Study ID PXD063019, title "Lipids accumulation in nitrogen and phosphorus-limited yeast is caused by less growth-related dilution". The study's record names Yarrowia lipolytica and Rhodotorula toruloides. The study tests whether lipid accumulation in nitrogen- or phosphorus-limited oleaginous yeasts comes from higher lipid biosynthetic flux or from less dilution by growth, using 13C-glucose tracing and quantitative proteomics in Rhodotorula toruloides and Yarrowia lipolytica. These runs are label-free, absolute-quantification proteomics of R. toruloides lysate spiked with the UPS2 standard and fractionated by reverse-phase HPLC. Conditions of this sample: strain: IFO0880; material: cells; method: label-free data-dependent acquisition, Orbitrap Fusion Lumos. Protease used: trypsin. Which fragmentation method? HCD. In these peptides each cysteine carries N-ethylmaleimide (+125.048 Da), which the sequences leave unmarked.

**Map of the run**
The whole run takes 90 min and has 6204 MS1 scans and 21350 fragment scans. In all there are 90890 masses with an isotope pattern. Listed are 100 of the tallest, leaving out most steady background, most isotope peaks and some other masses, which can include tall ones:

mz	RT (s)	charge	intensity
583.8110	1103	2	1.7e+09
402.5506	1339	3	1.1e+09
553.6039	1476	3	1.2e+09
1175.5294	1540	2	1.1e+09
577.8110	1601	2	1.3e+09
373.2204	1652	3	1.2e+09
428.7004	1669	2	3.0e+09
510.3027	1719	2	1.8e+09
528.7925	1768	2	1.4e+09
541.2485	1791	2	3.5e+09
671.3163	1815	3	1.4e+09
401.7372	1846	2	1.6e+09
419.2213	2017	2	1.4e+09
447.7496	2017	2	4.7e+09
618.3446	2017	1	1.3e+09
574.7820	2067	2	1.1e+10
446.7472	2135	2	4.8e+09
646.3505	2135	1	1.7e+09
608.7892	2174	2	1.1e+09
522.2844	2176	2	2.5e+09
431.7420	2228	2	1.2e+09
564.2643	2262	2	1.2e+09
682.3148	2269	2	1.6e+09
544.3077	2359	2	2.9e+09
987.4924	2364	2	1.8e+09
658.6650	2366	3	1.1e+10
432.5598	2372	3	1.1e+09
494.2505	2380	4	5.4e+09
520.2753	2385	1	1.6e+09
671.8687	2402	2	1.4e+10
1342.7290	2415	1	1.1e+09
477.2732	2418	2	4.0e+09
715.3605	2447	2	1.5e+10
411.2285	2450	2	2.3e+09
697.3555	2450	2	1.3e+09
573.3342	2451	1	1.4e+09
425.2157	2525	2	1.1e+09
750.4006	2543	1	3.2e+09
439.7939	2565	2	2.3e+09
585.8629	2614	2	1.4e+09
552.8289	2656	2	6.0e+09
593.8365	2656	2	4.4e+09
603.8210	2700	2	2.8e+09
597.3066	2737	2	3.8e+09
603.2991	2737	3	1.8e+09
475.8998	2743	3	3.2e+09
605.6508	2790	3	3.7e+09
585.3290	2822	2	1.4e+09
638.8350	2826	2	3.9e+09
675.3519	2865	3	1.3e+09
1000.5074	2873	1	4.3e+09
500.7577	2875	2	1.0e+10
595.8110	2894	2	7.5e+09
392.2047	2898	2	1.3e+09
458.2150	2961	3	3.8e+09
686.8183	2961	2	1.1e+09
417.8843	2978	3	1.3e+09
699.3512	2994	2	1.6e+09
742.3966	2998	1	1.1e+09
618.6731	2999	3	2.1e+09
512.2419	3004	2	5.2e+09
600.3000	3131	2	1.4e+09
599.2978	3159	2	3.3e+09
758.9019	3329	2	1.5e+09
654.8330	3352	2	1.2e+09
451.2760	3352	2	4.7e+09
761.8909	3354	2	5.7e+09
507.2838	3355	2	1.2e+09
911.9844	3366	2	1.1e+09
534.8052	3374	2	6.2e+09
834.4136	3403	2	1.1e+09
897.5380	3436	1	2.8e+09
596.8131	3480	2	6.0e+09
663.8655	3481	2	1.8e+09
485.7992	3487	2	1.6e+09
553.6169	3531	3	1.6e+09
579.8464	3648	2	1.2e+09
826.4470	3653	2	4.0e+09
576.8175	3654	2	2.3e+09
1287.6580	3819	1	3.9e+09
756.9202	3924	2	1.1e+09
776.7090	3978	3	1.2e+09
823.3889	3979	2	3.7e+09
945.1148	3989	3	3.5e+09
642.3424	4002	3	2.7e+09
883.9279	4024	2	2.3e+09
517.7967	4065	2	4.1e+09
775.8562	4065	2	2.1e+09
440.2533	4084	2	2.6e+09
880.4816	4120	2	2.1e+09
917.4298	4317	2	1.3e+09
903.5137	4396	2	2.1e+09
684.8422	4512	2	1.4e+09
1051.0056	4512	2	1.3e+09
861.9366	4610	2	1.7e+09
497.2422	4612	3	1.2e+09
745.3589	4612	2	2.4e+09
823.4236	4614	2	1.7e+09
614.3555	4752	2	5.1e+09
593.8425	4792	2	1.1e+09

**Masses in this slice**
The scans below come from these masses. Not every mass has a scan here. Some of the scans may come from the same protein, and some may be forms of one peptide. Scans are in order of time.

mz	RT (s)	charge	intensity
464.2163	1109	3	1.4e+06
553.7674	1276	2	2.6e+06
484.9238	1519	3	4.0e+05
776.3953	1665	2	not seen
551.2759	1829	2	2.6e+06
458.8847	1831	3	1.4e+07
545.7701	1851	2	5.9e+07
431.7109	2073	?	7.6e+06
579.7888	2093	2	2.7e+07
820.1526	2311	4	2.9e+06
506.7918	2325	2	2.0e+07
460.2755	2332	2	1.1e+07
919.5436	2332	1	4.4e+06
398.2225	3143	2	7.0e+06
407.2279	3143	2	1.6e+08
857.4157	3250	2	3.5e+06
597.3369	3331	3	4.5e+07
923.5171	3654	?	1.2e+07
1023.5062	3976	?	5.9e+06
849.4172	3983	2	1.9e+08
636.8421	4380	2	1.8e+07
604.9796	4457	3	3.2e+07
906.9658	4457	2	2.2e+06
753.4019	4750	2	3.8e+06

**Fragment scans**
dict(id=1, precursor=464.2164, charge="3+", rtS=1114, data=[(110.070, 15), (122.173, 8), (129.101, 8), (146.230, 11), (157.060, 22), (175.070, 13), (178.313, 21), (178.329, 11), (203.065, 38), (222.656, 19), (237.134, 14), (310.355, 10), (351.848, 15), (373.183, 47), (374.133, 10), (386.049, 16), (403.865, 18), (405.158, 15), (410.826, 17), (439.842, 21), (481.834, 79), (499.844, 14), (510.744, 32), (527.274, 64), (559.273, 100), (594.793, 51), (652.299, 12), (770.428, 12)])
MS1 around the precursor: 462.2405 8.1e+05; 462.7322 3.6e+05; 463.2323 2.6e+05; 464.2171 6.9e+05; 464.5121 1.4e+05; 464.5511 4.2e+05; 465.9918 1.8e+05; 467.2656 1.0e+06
Peak assignments: 222.66 is y3(2+) +LRR; 510.74 is y8(2+); 559.27 is y9(2+) +P; 373.18 is y9(3+); 594.79 is y10(2+) +A; 652.30 is y11(2+) +D; 203.07 is b2 +SD; 527.27 is y9-64(2+); 175.07 is a2
Putative peptide: SDAPAQM(ox)DDLRR
Certainty: 90%

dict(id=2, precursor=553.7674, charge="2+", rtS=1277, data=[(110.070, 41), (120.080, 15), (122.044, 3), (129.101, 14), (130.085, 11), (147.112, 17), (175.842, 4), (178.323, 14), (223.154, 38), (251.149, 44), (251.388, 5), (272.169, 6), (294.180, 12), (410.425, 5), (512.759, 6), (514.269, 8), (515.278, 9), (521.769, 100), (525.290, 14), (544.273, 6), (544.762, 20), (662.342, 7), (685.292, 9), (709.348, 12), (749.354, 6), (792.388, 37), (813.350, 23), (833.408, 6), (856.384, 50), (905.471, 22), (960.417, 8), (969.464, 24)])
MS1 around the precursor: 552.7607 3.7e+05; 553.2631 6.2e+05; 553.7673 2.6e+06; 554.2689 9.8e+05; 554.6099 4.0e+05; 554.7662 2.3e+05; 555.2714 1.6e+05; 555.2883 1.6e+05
Peak assignments: 147.11 is y1 +K; 294.18 is y2 +F; 709.35 is y6; 856.38 is y7 +M(ox); 969.46 is y8 +L; 251.15 is b2 +HL; 685.29 is b6; 813.35 is b7 +Q; 960.42 is b8 +F; 129.10 is y1-18; 130.09 is y1-17; 792.39 is y7-64; 905.47 is y8-64; 749.35 is b7-64; 223.15 is a2; 521.77 is precursor-64(2+); 544.76 is precursor-18(2+); 110.07 is H immonium; 120.08 is F immonium
Putative peptide: HLM(ox)GTEQFK
Certainty: 99%

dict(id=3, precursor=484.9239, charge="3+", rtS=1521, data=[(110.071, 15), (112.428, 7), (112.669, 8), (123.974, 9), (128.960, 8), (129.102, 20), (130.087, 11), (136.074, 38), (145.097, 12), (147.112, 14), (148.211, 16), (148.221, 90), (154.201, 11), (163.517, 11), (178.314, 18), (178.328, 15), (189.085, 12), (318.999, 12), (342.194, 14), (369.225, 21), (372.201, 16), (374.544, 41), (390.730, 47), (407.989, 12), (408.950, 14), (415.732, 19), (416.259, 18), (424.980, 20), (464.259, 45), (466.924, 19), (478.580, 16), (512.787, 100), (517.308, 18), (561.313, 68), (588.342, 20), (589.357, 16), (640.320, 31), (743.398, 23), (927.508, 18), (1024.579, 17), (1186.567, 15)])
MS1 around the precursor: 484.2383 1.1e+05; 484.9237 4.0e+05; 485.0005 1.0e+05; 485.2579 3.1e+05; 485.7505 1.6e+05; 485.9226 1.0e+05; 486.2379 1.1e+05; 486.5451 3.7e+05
Peak assignments: 369.23 is y3 +PPR; 415.73 is y7(2+); 927.51 is y8 +P; 464.26 is y8(2+); 1024.58 is y9 +P; 512.79 is y9(2+); 561.31 is y10(2+) +P; 374.54 is y10(3+); 110.07 is H immonium
Putative peptide: ETTPPPPQHVPPR
Certainty: 90%

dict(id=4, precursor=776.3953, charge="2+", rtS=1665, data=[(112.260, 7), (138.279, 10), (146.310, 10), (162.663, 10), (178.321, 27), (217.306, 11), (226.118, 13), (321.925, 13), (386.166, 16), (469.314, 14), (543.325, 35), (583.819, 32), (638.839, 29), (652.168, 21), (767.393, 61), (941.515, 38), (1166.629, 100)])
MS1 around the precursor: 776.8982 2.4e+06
Peak assignments: 543.33 is y5; 941.52 is y9; 1166.63 is y11 +PQ; 583.82 is y11(2+); 386.17 is b3 +QEQ; 638.84 is y12-18(2+); 767.39 is precursor-18(2+); 226.12 is internal-QP
Putative peptide: QEQPQAQAQPLSAR
Certainty: 60%

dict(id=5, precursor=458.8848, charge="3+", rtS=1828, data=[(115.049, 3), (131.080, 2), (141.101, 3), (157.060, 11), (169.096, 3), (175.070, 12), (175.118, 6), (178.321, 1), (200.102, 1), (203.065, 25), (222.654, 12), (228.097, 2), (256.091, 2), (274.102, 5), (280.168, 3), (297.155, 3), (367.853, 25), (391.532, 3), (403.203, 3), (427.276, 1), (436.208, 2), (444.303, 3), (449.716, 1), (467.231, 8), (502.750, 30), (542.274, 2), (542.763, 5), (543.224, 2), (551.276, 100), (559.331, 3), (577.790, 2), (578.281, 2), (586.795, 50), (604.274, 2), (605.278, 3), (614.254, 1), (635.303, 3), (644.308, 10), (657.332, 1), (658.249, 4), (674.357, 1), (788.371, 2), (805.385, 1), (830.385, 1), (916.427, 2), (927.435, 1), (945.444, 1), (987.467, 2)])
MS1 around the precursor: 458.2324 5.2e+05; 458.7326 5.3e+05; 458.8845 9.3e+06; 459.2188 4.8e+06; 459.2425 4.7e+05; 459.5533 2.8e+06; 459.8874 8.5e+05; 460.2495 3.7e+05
Relative to scan 1, the neutral mass is about 15.99 Da lighter. Shared peaks include scan 1's b2 and y3(2+). Moved by the same mass, divided by the ion's charge: that scan's y8(2+) to 502.75, y9(2+) to 551.28, y9(3+) to 367.85, y10(2+) to 586.80, y11(2+) to 644.31.
Peak assignments: 175.12 is y1 +R; 444.30 is y3 +LR; 222.65 is y3(2+); 559.33 is y4 +D; 280.17 is y4(2+); 674.36 is y5 +D; 403.20 is y6(2+) +M; 467.23 is y7(2+) +Q; 502.75 is y8(2+) +A; 551.28 is y9(2+) +P; 367.85 is y9(3+); 586.80 is y10(2+) +A; 391.53 is y10(3+); 644.31 is y11(2+) +D; 203.07 is b2 +SD; 274.10 is b3 +A; 427.28 is y3-17; 657.33 is y5-17; 788.37 is y6-17; 916.43 is y7-17; 987.47 is y8-17; 542.27 is y9-18(2+); 542.76 is y9-17(2+); 577.79 is y10-18(2+); 578.28 is y10-17(2+); 635.30 is y11-18(2+); 256.09 is b3-18; 175.07 is a2; 141.10 is internal-AP-28; 169.10 is internal-AP; 200.10 is internal-AQ; 297.16 is internal-PAQ; 543.22 is internal-PAQMD; 658.25 is internal-PAQMDD
Putative peptide: SDAPAQMDDLRR
Certainty: 99%

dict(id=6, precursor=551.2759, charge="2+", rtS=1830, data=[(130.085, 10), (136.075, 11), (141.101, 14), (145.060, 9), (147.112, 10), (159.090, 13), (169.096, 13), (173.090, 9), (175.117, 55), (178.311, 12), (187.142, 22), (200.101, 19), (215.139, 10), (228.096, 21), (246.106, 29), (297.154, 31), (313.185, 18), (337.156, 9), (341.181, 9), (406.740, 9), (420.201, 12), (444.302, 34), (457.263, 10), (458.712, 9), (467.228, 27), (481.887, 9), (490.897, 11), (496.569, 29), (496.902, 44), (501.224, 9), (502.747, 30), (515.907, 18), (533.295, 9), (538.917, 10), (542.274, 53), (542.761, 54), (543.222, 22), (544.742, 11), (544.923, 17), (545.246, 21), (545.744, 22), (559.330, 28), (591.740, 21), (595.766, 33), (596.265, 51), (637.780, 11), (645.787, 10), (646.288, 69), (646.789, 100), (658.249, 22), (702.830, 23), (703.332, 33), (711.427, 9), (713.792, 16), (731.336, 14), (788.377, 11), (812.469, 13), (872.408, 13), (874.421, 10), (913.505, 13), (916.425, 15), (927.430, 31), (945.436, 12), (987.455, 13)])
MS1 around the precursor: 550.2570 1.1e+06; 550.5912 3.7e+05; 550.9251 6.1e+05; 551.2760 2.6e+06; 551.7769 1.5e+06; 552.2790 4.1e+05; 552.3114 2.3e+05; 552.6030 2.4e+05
Against scan 5, the neutral mass is about 273.10 Da lighter. Recurring here: that scan's y1, y3, y4, y7(2+) and y8(2+).
Peak assignments: 175.12 is y1 +R; 444.30 is y3 +LR; 559.33 is y4 +D; 467.23 is y7(2+) +QMD; 502.75 is y8(2+) +A; 169.10 is b2 +PA; 297.15 is b3 +Q; 543.22 is b5 +MD; 658.25 is b6 +D; 927.43 is b8 +LR; 788.38 is y6-17; 916.43 is y7-17; 458.71 is y7-17(2+); 987.46 is y8-17; 141.10 is a2; 542.27 is precursor-18(2+); 542.76 is precursor-17(2+)
Putative peptide: PAQMDDLRR
Certainty: 98%

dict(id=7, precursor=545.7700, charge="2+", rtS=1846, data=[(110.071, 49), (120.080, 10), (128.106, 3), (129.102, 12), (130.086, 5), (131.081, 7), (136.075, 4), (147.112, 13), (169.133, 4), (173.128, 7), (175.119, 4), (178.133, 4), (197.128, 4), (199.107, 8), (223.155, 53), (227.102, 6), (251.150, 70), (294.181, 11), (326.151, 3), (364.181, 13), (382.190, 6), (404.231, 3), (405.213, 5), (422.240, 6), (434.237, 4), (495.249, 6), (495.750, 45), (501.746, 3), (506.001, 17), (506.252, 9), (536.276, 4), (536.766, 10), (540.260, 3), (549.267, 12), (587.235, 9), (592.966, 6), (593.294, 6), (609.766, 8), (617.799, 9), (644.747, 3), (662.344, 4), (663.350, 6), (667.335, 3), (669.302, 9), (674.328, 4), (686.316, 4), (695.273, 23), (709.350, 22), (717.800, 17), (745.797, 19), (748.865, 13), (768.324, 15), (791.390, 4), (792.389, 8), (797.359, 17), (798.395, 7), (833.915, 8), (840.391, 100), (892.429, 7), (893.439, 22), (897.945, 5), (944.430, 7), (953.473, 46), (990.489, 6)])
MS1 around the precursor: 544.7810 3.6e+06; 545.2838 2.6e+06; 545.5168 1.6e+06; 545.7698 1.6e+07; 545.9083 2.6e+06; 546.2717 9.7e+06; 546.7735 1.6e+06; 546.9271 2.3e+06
Against scan 2, the neutral mass is about 15.99 Da lighter. The peaks in common include that scan's b2, y1, y2 and y6. Shifted by that mass: that scan's b6 to 669.30, b7 to 797.36, b8 to 944.43, y7 to 840.39, y8 to 953.47.
Peak assignments: 147.11 is y1 +K; 294.18 is y2 +F; 422.24 is y3 +Q; 709.35 is y6 +GTE; 840.39 is y7 +M; 953.47 is y8 +L; 251.15 is b2 +HL; 382.19 is b3 +M; 540.26 is b5 +GT; 669.30 is b6 +E; 797.36 is b7 +Q; 944.43 is b8 +F; 129.10 is y1-18; 130.09 is y1-17; 404.23 is y3-18; 405.21 is y3-17; 364.18 is b3-18; 326.15 is b6-18(2+); 223.16 is a2; 536.77 is precursor-18(2+); 110.07 is H immonium; 120.08 is F immonium
Putative peptide: HLMGTEQFK
Certainty: 99%

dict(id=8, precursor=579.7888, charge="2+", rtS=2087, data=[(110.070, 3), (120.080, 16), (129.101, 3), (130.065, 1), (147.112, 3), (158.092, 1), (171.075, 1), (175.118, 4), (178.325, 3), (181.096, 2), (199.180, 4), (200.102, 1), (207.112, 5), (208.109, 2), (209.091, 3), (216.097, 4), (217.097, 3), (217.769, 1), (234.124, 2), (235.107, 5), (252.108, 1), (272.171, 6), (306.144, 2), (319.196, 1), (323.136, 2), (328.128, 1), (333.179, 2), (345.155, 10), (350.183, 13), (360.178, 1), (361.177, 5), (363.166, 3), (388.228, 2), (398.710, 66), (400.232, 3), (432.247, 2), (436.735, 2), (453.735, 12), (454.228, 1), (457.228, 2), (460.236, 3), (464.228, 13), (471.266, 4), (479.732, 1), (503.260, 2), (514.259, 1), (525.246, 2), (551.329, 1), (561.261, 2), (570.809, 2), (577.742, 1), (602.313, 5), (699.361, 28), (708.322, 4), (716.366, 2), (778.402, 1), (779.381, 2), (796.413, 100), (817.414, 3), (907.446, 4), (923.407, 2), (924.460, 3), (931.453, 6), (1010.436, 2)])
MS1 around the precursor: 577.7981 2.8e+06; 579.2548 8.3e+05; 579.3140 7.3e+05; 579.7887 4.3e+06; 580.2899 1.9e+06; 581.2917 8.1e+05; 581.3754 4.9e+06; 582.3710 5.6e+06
Peak assignments: 175.12 is y1 +R; 272.17 is y2 +P; 400.23 is y3 +Q; 471.27 is y4 +A; 602.31 is y5 +M; 699.36 is y6 +P; 350.18 is y6(2+); 796.41 is y7 +P; 398.71 is y7(2+); 924.46 is y8 +Q; 235.11 is b2 +FS; 363.17 is b3 +Q; 158.09 is y1-17; 779.38 is y7-17; 907.45 is y8-17; 454.23 is y8-17(2+); 217.10 is b2-18; 345.16 is b3-18; 207.11 is a2; 200.10 is internal-AQ; 216.10 is internal-SQ; 525.25 is internal-PPMAQ; 120.08 is F immonium
Putative peptide: FSQPPMAQPR
Certainty: 99%

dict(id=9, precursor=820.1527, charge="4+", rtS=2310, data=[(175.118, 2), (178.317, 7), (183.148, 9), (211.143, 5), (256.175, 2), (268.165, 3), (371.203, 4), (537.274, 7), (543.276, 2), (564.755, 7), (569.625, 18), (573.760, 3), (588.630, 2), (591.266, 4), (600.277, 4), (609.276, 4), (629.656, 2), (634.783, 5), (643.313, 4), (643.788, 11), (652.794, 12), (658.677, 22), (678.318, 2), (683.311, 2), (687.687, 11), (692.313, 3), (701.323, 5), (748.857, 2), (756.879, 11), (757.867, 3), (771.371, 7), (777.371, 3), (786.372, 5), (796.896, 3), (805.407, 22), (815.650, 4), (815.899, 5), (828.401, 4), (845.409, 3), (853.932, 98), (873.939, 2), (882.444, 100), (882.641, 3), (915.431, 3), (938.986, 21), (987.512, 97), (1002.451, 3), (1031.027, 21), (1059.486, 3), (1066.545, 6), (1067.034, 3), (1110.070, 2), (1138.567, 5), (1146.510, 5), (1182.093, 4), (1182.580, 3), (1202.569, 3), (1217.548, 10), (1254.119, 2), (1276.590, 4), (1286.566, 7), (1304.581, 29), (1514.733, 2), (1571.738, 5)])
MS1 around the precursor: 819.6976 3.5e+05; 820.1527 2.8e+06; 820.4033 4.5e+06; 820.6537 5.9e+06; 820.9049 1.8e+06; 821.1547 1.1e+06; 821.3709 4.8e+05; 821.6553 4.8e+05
Peak assignments: 175.12 is y1 +R; 845.41 is y9; 1202.57 is y12 +PYP; 756.88 is y15(2+) +PGR; 805.41 is y16(2+) +P; 537.27 is y16(3+); 853.93 is y17(2+) +P; 569.63 is y17(3+); 882.44 is y18(2+) +G; 588.63 is y18(3+); 938.99 is y19(2+) +I; 987.51 is y20(2+) +P; 658.68 is y20(3+); 1031.03 is y21(2+) +S; 687.69 is y21(3+); 1066.55 is y22(2+) +A; 1110.07 is y23(2+) +S; 1138.57 is y24(2+) +G; 1182.09 is y25(2+) +S; 1254.12 is y27(2+) +GS; 256.18 is b2 +VR; 371.20 is b3 +N(deam); 643.31 is b6 +GSQ; 771.37 is b7 +Q; 828.40 is b8 +G; 915.43 is b9 +S; 1002.45 is b10 +S; 1059.49 is b11 +G; 1146.51 is b12 +S; 573.76 is b12(2+); 1217.55 is b13 +A; 609.28 is b13(2+); 1304.58 is b14 +S; 652.79 is b14(2+); 701.32 is b15(2+) +P; 757.87 is b16(2+) +I; 1571.74 is b17 +G; 786.37 is b17(2+); 796.90 is y16-17(2+); 564.76 is b12-18(2+); 600.28 is b13-18(2+); 1286.57 is b14-18; 643.79 is b14-18(2+); 692.31 is b15-18(2+); 748.86 is b16-18(2+); 777.37 is b17-18(2+); 1276.59 is a14; 815.65 is precursor-18(4+); 815.90 is precursor-17(4+); 183.15 is internal-PI-28; 211.14 is internal-PI; 268.17 is internal-PIG
Putative peptide: VRN(deam)GSQQGSSGSASPIGPPPGRPYPSSGPPSASR
Certainty: 98%

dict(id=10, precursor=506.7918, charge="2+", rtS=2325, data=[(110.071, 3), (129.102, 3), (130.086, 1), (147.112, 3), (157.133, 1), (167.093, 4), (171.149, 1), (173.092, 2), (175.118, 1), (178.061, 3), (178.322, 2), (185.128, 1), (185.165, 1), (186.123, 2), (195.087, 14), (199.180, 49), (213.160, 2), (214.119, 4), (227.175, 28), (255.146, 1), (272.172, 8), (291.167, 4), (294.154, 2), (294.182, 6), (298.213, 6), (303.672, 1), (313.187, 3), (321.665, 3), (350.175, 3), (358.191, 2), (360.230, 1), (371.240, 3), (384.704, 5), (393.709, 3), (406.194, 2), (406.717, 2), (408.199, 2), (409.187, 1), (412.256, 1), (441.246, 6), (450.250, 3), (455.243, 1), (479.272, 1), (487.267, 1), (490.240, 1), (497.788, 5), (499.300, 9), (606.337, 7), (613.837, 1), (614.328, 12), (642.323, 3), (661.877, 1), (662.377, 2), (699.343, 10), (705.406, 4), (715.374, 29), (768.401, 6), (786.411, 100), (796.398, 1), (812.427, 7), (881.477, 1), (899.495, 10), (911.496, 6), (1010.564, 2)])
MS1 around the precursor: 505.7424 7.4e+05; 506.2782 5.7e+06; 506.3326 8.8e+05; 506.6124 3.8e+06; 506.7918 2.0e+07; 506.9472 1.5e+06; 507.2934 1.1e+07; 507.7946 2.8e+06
Peak assignments: 175.12 is y1 +R; 272.17 is y2 +P; 371.24 is y3 +V; 499.30 is y4 +Q; 614.33 is y5 +D; 715.37 is y6 +T; 358.19 is y6(2+); 786.41 is y7 +A; 393.71 is y7(2+); 899.50 is y8 +L; 450.25 is y8(2+); 227.18 is b2 +LL; 298.21 is b3 +A; 255.15 is y2-17; 768.40 is y7-18; 384.70 is y7-18(2+); 881.48 is y8-18; 441.25 is y8-18(2+); 199.18 is a2; 497.79 is precursor-18(2+); 157.13 is internal-LA-28; 173.09 is internal-AT; 185.13 is internal-LA
Putative peptide: LLATDQVPR
Certainty: 99%
Looks chimeric with: GHVNVVVIGHVDSGK [z=3] - 147.11 is y1; 195.09 is b2; 291.17 is y3; 294.15 is b3; 406.19 is y4; 408.20 is b4; 606.34 is b6; 642.32 is y6; 699.34 is y7; 705.41 is b7; 812.43 is y8; 911.50 is y9; 1010.56 is y10

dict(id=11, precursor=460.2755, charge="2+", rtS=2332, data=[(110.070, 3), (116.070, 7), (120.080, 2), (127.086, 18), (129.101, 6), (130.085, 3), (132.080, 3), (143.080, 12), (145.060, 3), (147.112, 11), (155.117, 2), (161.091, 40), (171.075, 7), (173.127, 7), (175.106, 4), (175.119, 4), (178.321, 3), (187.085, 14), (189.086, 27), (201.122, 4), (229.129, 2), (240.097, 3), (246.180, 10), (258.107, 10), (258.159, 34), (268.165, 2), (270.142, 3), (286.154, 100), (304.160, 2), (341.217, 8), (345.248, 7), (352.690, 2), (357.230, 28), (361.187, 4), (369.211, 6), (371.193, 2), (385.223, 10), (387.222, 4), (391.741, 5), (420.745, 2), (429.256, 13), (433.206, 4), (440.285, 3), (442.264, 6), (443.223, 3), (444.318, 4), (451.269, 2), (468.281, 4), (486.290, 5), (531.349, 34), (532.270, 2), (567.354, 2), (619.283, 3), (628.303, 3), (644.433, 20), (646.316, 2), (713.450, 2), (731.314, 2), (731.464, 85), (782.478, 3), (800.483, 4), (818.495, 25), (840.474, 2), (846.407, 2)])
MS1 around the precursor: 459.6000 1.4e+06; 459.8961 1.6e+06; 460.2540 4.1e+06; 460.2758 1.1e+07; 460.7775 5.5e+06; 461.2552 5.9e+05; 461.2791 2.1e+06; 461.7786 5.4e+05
Peak assignments: 147.11 is y1 +K; 246.18 is y2 +V; 345.25 is y3 +V; 444.32 is y4 +V; 531.35 is y5 +S; 644.43 is y6 +I; 731.46 is y7 +S; 818.50 is y8 +S; 189.09 is b2 +TS; 129.10 is y1-18; 130.09 is y1-17; 713.45 is y7-18; 357.23 is y7-18(2+); 800.48 is y8-18; 171.08 is b2-18; 258.11 is b3-18; 371.19 is b4-18; 161.09 is a2; 451.27 is precursor-18(2+); 173.13 is internal-SI-28; 201.12 is internal-SI; 387.22 is internal-SISV
Putative peptide: TSSISVVVK
Certainty: 99%

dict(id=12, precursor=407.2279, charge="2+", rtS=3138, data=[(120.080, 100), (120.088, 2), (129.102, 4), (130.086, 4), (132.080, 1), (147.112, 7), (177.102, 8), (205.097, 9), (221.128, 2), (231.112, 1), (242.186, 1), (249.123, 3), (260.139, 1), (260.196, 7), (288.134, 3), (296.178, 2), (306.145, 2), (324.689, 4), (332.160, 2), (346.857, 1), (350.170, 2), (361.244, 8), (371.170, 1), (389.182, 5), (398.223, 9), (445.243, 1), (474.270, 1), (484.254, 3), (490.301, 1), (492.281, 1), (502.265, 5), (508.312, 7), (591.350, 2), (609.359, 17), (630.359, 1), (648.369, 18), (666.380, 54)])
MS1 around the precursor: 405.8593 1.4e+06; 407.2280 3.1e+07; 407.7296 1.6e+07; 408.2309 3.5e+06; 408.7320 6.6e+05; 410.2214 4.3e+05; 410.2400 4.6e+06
Peak assignments: 147.11 is y1 +K; 260.20 is y2 +L; 361.24 is y3 +T; 508.31 is y4 +F; 609.36 is y5 +T; 666.38 is y6 +G; 205.10 is b2 +FG; 306.15 is b3 +T; 129.10 is y1-18; 130.09 is y1-17; 242.19 is y2-18; 490.30 is y4-18; 591.35 is y5-18; 296.18 is y5-18(2+); 648.37 is y6-18; 324.69 is y6-18(2+); 288.13 is b3-18; 177.10 is a2; 398.22 is precursor-18(2+); 221.13 is internal-TF-28; 231.11 is internal-TF-18; 249.12 is internal-TF; 332.16 is internal-TFT-18; 350.17 is internal-TFT; 120.08 is F immonium
Putative peptide: FGTFTLK
Certainty: 99%

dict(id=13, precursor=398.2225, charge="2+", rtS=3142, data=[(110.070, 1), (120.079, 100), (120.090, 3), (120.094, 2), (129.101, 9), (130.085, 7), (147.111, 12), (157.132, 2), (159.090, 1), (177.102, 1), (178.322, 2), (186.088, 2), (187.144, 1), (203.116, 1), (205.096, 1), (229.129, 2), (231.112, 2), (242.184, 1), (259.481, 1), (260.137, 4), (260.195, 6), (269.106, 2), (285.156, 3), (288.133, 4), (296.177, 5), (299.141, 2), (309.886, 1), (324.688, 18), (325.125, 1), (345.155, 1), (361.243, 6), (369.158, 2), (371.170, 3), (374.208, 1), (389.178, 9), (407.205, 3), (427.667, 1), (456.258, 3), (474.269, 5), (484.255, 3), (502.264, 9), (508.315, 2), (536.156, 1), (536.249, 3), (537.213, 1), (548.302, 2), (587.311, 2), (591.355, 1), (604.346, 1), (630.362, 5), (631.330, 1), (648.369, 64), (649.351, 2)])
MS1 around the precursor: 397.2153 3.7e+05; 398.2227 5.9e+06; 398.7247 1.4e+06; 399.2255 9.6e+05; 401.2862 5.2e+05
Against scan 12, the neutral mass is about 18.01 Da lighter. Recurring here: scan 12's b2, y1, y2, y3 and y4. Moved by the same mass: that scan's b3 to 288.13, y6 to 648.37.
Peak assignments: 147.11 is y1 +K; 260.20 is y2 +L; 361.24 is y3 +T; 508.32 is y4 +F; 296.18 is y5(2+) +T(-h2o); 648.37 is y6 +G; 324.69 is y6(2+); 205.10 is b2 +FG; 288.13 is b3 +T(-h2o); 536.25 is b5 +FT; 129.10 is y1-18; 130.09 is y1-17; 242.18 is y2-18; 630.36 is y6-18; 177.10 is a2; 260.14 is a3; 203.12 is internal-T(-h2o)F-28; 231.11 is internal-T(-h2o)F; 389.18 is internal-GT(-h2o)FT; 120.08 is F immonium
Putative peptide: FGT(-h2o)FTLK
Certainty: 90%

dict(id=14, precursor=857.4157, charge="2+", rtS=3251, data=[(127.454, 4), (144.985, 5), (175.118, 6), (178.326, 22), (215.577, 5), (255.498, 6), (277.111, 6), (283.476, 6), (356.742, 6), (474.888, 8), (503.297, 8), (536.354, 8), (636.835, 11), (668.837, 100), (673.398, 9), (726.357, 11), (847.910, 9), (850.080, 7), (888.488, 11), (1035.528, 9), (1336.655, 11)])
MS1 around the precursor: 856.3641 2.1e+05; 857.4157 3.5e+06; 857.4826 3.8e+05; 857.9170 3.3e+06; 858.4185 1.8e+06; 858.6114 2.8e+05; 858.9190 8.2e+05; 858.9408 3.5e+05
Peak assignments: 175.12 is y1 +R; 503.30 is y4 +LQS; 673.40 is y6 +AV; 888.49 is y8 +NT; 1035.53 is y9 +M(ox); 1336.66 is y12 +PGF; 668.84 is y12(2+); 726.36 is y13(2+) +D; 636.84 is y12-64(2+)
Putative peptide: VYDPGFM(ox)NTAVLQSR
Certainty: 99%

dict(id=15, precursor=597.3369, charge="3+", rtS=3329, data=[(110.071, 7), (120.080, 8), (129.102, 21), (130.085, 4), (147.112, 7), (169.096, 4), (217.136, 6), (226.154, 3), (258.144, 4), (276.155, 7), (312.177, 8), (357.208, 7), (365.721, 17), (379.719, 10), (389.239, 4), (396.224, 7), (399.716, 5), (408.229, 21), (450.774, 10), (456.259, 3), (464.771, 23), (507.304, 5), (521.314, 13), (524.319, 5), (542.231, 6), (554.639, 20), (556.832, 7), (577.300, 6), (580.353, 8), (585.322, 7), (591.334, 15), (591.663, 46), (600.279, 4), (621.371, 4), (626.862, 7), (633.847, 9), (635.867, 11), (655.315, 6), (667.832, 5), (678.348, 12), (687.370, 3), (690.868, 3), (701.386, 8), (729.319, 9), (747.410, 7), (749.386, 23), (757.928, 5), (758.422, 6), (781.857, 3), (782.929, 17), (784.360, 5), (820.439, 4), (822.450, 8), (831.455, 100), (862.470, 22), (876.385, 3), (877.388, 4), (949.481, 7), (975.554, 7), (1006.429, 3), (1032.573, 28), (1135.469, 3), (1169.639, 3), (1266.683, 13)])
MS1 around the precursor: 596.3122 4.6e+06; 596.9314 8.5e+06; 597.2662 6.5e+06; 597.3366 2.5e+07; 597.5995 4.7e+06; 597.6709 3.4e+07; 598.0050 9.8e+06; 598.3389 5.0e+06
Peak assignments: 147.11 is y1 +K; 276.16 is y2 +E; 389.24 is y3 +L; 577.30 is y5 +GM; 678.35 is y6 +T; 749.39 is y7 +A; 862.47 is y8 +L; 975.55 is y9 +L; 1032.57 is y10 +G; 1169.64 is y11 +H; 585.32 is y11(2+); 1266.68 is y12 +P; 633.85 is y12(2+); 690.87 is y13(2+) +N; 747.41 is y14(2+) +L; 782.93 is y15(2+) +A; 831.46 is y16(2+) +P; 554.64 is y16(3+); 226.15 is b2 +KP; 524.32 is b5 +ALN; 621.37 is b6 +P; 379.72 is b7(2+) +H; 408.23 is b8(2+) +G; 464.77 is b9(2+) +L; 521.31 is b10(2+) +L; 556.83 is b11(2+) +A; 635.87 is b13(2+) +TG; 701.39 is b14(2+) +M; 757.93 is b15(2+) +L; 822.45 is b16(2+) +E; 129.10 is y1-18; 130.09 is y1-17; 258.14 is y2-18; 399.72 is b8-17(2+); 456.26 is b9-17(2+); 626.86 is b13-18(2+); 591.33 is precursor-18(3+); 591.66 is precursor-17(3+); 169.10 is internal-PA; 396.22 is internal-PALN; 110.07 is H immonium
Putative peptide: KPALNPHGLLATGMLEK
Certainty: 99%
Looks chimeric with: HGYIEEFEEIDDHR [z=3] - 312.18 is y2; 542.23 is y4; 600.28 is b5; 655.32 is y5; 729.32 is b6; 784.36 is y6; 876.39 is b7

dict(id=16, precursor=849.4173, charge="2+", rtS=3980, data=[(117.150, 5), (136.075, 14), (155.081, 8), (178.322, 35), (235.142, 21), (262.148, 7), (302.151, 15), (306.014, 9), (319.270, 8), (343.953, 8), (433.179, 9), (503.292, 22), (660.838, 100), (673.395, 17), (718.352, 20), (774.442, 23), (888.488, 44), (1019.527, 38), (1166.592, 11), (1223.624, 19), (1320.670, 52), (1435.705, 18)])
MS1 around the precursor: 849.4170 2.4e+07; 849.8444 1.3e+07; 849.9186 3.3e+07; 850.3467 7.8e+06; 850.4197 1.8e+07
Compared with scan 14, this peptide measures about 16.00 Da lighter. Shared peaks include scan 14's y4, y6 and y8. Shifted by that mass, divided by the ion's charge: scan 14's y9 to 1019.53, y12 to 1320.67, y12(2+) to 660.84, y13(2+) to 718.35.
Peak assignments: 262.15 is y2 +SR; 503.29 is y4 +LQ; 673.40 is y6 +AV; 774.44 is y7 +T; 888.49 is y8 +N; 1019.53 is y9 +M; 1166.59 is y10 +F; 1223.62 is y11 +G; 1320.67 is y12 +P; 660.84 is y12(2+); 1435.71 is y13 +D; 718.35 is y13(2+); 235.14 is a2; 155.08 is internal-PG; 302.15 is internal-PGF; 136.08 is Y immonium
Putative peptide: VYDPGFMNTAVLQSR
Certainty: 99%

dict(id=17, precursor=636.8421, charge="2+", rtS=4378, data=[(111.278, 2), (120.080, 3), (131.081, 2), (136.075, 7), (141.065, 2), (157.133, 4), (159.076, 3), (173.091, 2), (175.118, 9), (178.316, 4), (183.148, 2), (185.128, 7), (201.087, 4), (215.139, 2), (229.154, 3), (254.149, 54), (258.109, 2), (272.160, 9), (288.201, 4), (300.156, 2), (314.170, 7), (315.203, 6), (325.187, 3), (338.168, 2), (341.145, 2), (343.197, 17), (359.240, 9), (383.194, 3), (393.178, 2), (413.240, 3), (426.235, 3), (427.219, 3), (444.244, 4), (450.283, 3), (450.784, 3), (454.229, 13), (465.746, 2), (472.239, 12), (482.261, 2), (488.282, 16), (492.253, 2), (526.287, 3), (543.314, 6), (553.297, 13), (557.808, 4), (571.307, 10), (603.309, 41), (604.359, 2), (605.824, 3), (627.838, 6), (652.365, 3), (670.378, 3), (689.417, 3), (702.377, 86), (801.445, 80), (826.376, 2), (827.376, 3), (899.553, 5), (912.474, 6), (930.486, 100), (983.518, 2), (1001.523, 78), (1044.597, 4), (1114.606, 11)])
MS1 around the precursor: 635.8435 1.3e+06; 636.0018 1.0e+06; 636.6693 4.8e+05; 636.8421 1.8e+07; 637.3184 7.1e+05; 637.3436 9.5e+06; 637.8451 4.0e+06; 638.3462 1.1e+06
Peak assignments: 175.12 is y1 +R; 288.20 is y2 +I; 359.24 is y3 +A; 488.28 is y4 +E; 603.31 is y5 +D; 702.38 is y6 +V; 801.45 is y7 +V; 930.49 is y8 +E; 465.75 is y8(2+); 1001.52 is y9 +A; 1114.61 is y10 +L; 557.81 is y10(2+); 159.08 is b2 +GT; 272.16 is b3 +L; 343.20 is b4 +A; 472.24 is b5 +E; 571.31 is b6 +V; 670.38 is b7 +V; 912.47 is y8-18; 983.52 is y9-18; 141.07 is b2-18; 254.15 is b3-18; 325.19 is b4-18; 454.23 is b5-18; 553.30 is b6-18; 652.37 is b7-18; 131.08 is a2; 315.20 is a4; 444.24 is a5; 543.31 is a6; 627.84 is precursor-18(2+); 157.13 is internal-LA-28; 173.09 is internal-AE-28; 185.13 is internal-LA; 201.09 is internal-AE; 215.14 is internal-TL; 300.16 is internal-AEV; 314.17 is internal-LAE; 413.24 is internal-LAEV
Putative peptide: GTLAEVVDEAIR
Certainty: 99%

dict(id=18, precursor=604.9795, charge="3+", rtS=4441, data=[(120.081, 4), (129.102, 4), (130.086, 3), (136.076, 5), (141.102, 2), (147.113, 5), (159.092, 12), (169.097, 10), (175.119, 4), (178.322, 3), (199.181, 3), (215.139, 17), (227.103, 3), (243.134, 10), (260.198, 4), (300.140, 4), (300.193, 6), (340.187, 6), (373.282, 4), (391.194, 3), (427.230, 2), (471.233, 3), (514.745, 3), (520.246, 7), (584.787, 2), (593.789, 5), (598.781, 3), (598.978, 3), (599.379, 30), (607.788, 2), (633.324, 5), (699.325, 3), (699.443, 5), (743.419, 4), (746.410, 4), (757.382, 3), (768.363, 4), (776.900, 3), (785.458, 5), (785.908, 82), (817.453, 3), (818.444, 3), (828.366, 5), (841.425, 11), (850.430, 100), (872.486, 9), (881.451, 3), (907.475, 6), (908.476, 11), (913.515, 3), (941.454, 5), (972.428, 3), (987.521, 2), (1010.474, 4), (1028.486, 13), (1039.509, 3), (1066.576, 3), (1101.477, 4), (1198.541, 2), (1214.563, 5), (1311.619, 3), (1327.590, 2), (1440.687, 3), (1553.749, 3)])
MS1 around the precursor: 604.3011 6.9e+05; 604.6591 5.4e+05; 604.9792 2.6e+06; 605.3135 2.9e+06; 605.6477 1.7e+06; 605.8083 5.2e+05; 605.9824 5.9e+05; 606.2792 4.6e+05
Peak assignments: 147.11 is y1 +K; 260.20 is y2 +L; 373.28 is y3 +L; 599.38 is y5 +PE; 300.19 is y5(2+); 785.46 is y6 +W; 872.49 is y7 +S; 987.52 is y8 +D; 785.91 is y13(2+); 850.43 is y14(2+) +E; 243.13 is b2 +IE; 941.45 is b8; 471.23 is b8(2+); 1028.49 is b9 +S; 514.75 is b9(2+); 1214.56 is b10 +W; 607.79 is b10(2+); 1311.62 is b11 +P; 1553.75 is b13 +EL; 129.10 is y1-18; 130.09 is y1-17; 776.90 is y13-18(2+); 841.43 is y14-18(2+); 1010.47 is b9-18; 598.78 is b10-18(2+); 768.36 is b13-18(2+); 215.14 is a2; 598.98 is precursor-18(3+); 227.10 is internal-PE; 340.19 is internal-PEL; 159.09 is W immonium
Putative peptide: IEGRPWSDSWPELLK
Certainty: 99%

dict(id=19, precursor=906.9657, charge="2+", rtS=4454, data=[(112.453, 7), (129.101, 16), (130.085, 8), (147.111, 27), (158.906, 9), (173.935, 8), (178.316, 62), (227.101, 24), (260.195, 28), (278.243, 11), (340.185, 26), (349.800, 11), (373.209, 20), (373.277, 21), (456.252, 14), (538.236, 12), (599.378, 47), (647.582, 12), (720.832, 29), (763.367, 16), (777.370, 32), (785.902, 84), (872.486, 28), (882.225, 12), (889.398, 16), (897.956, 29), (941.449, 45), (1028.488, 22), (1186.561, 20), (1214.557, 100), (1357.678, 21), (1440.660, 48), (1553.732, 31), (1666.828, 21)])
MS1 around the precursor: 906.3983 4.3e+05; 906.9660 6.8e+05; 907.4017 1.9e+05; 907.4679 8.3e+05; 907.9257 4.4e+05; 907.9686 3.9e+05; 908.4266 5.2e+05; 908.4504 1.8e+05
Same neutral mass as scan 18, in a different charge state and at about the same time. Recurring here: that scan's b10, b13, y1, y2, y3, y5, y7 and y13(2+).
Peak assignments: 147.11 is y1 +K; 260.20 is y2 +L; 373.28 is y3 +L; 599.38 is y5 +PE; 872.49 is y7 +SW; 1357.68 is y11; 785.90 is y13(2+) +GR; 456.25 is b4; 941.45 is b8; 1028.49 is b9 +S; 1214.56 is b10 +W; 1440.66 is b12 +PE; 720.83 is b12(2+); 1553.73 is b13 +L; 777.37 is b13(2+); 1666.83 is b14 +L; 129.10 is y1-18; 130.09 is y1-17; 1186.56 is a10; 897.96 is precursor-18(2+); 227.10 is internal-PE; 340.19 is internal-PEL
Putative peptide: IEGRPWSDSWPELLK
Certainty: 99%

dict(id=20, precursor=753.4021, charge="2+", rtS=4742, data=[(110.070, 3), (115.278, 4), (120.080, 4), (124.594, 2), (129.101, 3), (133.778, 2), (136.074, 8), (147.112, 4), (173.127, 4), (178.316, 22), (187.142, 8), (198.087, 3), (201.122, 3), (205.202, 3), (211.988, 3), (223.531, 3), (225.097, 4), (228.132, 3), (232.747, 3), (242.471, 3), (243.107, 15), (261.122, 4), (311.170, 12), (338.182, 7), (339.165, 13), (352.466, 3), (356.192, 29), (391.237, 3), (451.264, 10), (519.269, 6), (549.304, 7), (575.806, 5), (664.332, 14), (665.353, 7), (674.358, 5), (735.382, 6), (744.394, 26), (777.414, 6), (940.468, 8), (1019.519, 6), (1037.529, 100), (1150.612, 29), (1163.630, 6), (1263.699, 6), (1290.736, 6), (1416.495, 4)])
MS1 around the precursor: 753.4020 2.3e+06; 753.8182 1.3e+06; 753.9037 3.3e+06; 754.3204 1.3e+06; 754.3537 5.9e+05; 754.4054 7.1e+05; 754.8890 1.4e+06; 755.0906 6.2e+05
Peak assignments: 147.11 is y1 +K; 391.24 is y3 +PF; 549.30 is y5 +GT; 664.33 is y6 +D; 777.41 is y7 +L; 940.47 is y8 +Y; 1037.53 is y9 +P; 519.27 is y9(2+); 1150.61 is y10 +L; 575.81 is y10(2+); 1263.70 is y11 +I; 243.11 is b2 +QN; 356.19 is b3 +I; 129.10 is y1-18; 1019.52 is y9-18; 225.10 is b2-18; 338.18 is b3-18; 339.17 is b3-17; 451.26 is b4-18; 744.39 is precursor-18(2+); 228.13 is internal-NI; 261.12 is internal-PY; 120.08 is F immonium; 136.07 is Y immonium
Putative peptide: QNILPYLDGTPFK
Certainty: 65%
Other contenders: QNILPYIDGTPFK (35%)
Mass alone cannot separate the I and L versions.

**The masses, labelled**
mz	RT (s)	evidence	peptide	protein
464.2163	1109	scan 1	SDAPAQM(ox)DDLRR	Cytochrome b-c1 complex subunit 2, mitochondrial (A0A0K3CP13)
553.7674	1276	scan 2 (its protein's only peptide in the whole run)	HLM(ox)GTEQFK	2-hydroxyacid dehydrogenase (A0A2T0AF63) (rests on one peptide)
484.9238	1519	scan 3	ETTPPPPQHVPPR	BY PROTMAP: gi|472588504|gb|EMS25976.1| CCR4-NOT transcriptional complex subunit CAF120 [Rhodosporidium toruloides NP11] gi|647396296|emb|CDR38336.1| RHTO0S03e08394g1_1 [Rhodosporidium toruloides] (A0A0K3C835)
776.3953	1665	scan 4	QEQPQAQAQPLSAR (uncertain)	Cytochrome b-c1 complex subunit 2, mitochondrial (A0A0K3CP13), if the peptide is right
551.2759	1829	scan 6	PAQMDDLRR	Cytochrome b-c1 complex subunit 2, mitochondrial (A0A0K3CP13)
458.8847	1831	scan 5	SDAPAQMDDLRR	Cytochrome b-c1 complex subunit 2, mitochondrial (A0A0K3CP13)
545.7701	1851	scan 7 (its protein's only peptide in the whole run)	HLMGTEQFK	2-hydroxyacid dehydrogenase (A0A2T0AF63) (rests on one peptide)
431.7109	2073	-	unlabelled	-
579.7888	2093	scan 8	FSQPPMAQPR	BY PROTMAP: gi|472588504|gb|EMS25976.1| CCR4-NOT transcriptional complex subunit CAF120 [Rhodosporidium toruloides NP11] gi|647396296|emb|CDR38336.1| RHTO0S03e08394g1_1 [Rhodosporidium toruloides] (A0A0K3C835)
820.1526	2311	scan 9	VRN(deam)GSQQGSSGSASPIGPPPGRPYPSSGPPSASR	BY PROTMAP: gi|472588504|gb|EMS25976.1| CCR4-NOT transcriptional complex subunit CAF120 [Rhodosporidium toruloides NP11] gi|647396296|emb|CDR38336.1| RHTO0S03e08394g1_1 [Rhodosporidium toruloides] (A0A0K3C835)
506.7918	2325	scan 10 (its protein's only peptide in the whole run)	LLATDQVPR	BY PROTMAP: gi|472587229|gb|EMS24728.1| regulator of G protein signaling [Rhodosporidium toruloides NP11] gi|647401153|emb|CDR47189.1| RHTO0S14e00474g1_1 [Rhodosporidium toruloides] (A0A0K3CAC6) (rests on one peptide)
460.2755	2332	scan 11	TSSISVVVK	Cytochrome b-c1 complex subunit 2, mitochondrial (A0A0K3CP13)
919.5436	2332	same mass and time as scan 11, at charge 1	TSSISVVVK	Cytochrome b-c1 complex subunit 2, mitochondrial (A0A0K3CP13)
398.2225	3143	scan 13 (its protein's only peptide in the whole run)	FGT(-h2o)FTLK	orotate phosphoribosyltransferase (A0A0K3CPC3) (rests on one peptide)
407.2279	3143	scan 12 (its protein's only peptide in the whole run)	FGTFTLK	orotate phosphoribosyltransferase (A0A0K3CPC3) (rests on one peptide)
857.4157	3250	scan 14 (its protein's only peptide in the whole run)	VYDPGFM(ox)NTAVLQSR	Citrate synthase (A0A511KHA7) (rests on one peptide)
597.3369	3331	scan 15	KPALNPHGLLATGMLEK	BY PROTMAP: gi|472588504|gb|EMS25976.1| CCR4-NOT transcriptional complex subunit CAF120 [Rhodosporidium toruloides NP11] gi|647396296|emb|CDR38336.1| RHTO0S03e08394g1_1 [Rhodosporidium toruloides] (A0A0K3C835)
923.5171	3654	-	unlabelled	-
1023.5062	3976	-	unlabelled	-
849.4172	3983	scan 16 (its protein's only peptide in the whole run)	VYDPGFMNTAVLQSR	Citrate synthase (A0A511KHA7) (rests on one peptide)
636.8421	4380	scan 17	GTLAEVVDEAIR	Histidinol-phosphatase (A0A2T0A001)
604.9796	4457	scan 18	IEGRPWSDSWPELLK	Histidinol-phosphatase (A0A2T0A001)
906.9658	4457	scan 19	IEGRPWSDSWPELLK	Histidinol-phosphatase (A0A2T0A001)
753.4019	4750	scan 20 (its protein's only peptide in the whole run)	QNILPYLDGTPFK (I or L uncertain)	C2H2 type zinc-finger (2 copies)-domain containing protein (A0A0K3CHR3) (rests on one peptide)

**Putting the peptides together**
- Scans 1, 5, 6 and 11: 3 peptides of Cytochrome b-c1 complex subunit 2, mitochondrial (FGENESH: predicted gene_17.68, A0A0K3CP13). These scans cover residues 48-56 and 581-592 of its 1176 residues. Scan 4 may belong here too.
- Scans 3, 8, 9 and 15: 4 peptides of BY PROTMAP: gi|472588504|gb|EMS25976.1| CCR4-NOT transcriptional complex subunit CAF120 [Rhodosporidium toruloides NP11] gi|647396296|emb|CDR38336.1| RHTO0S03e08394g1_1 [Rhodosporidium toruloides] (FGENESH: predicted gene_1.521, A0A0K3C835). These scans cover residues 69-102, 610-619, 755-767 and 1295-1311 of its 1606 residues.
- Scans 17, 18 and 19: 2 peptides of Histidinol-phosphatase (AAT19DRAFT_10206, A0A2T0A001). These scans cover residues 67-78 and 346-360 of its 366 residues.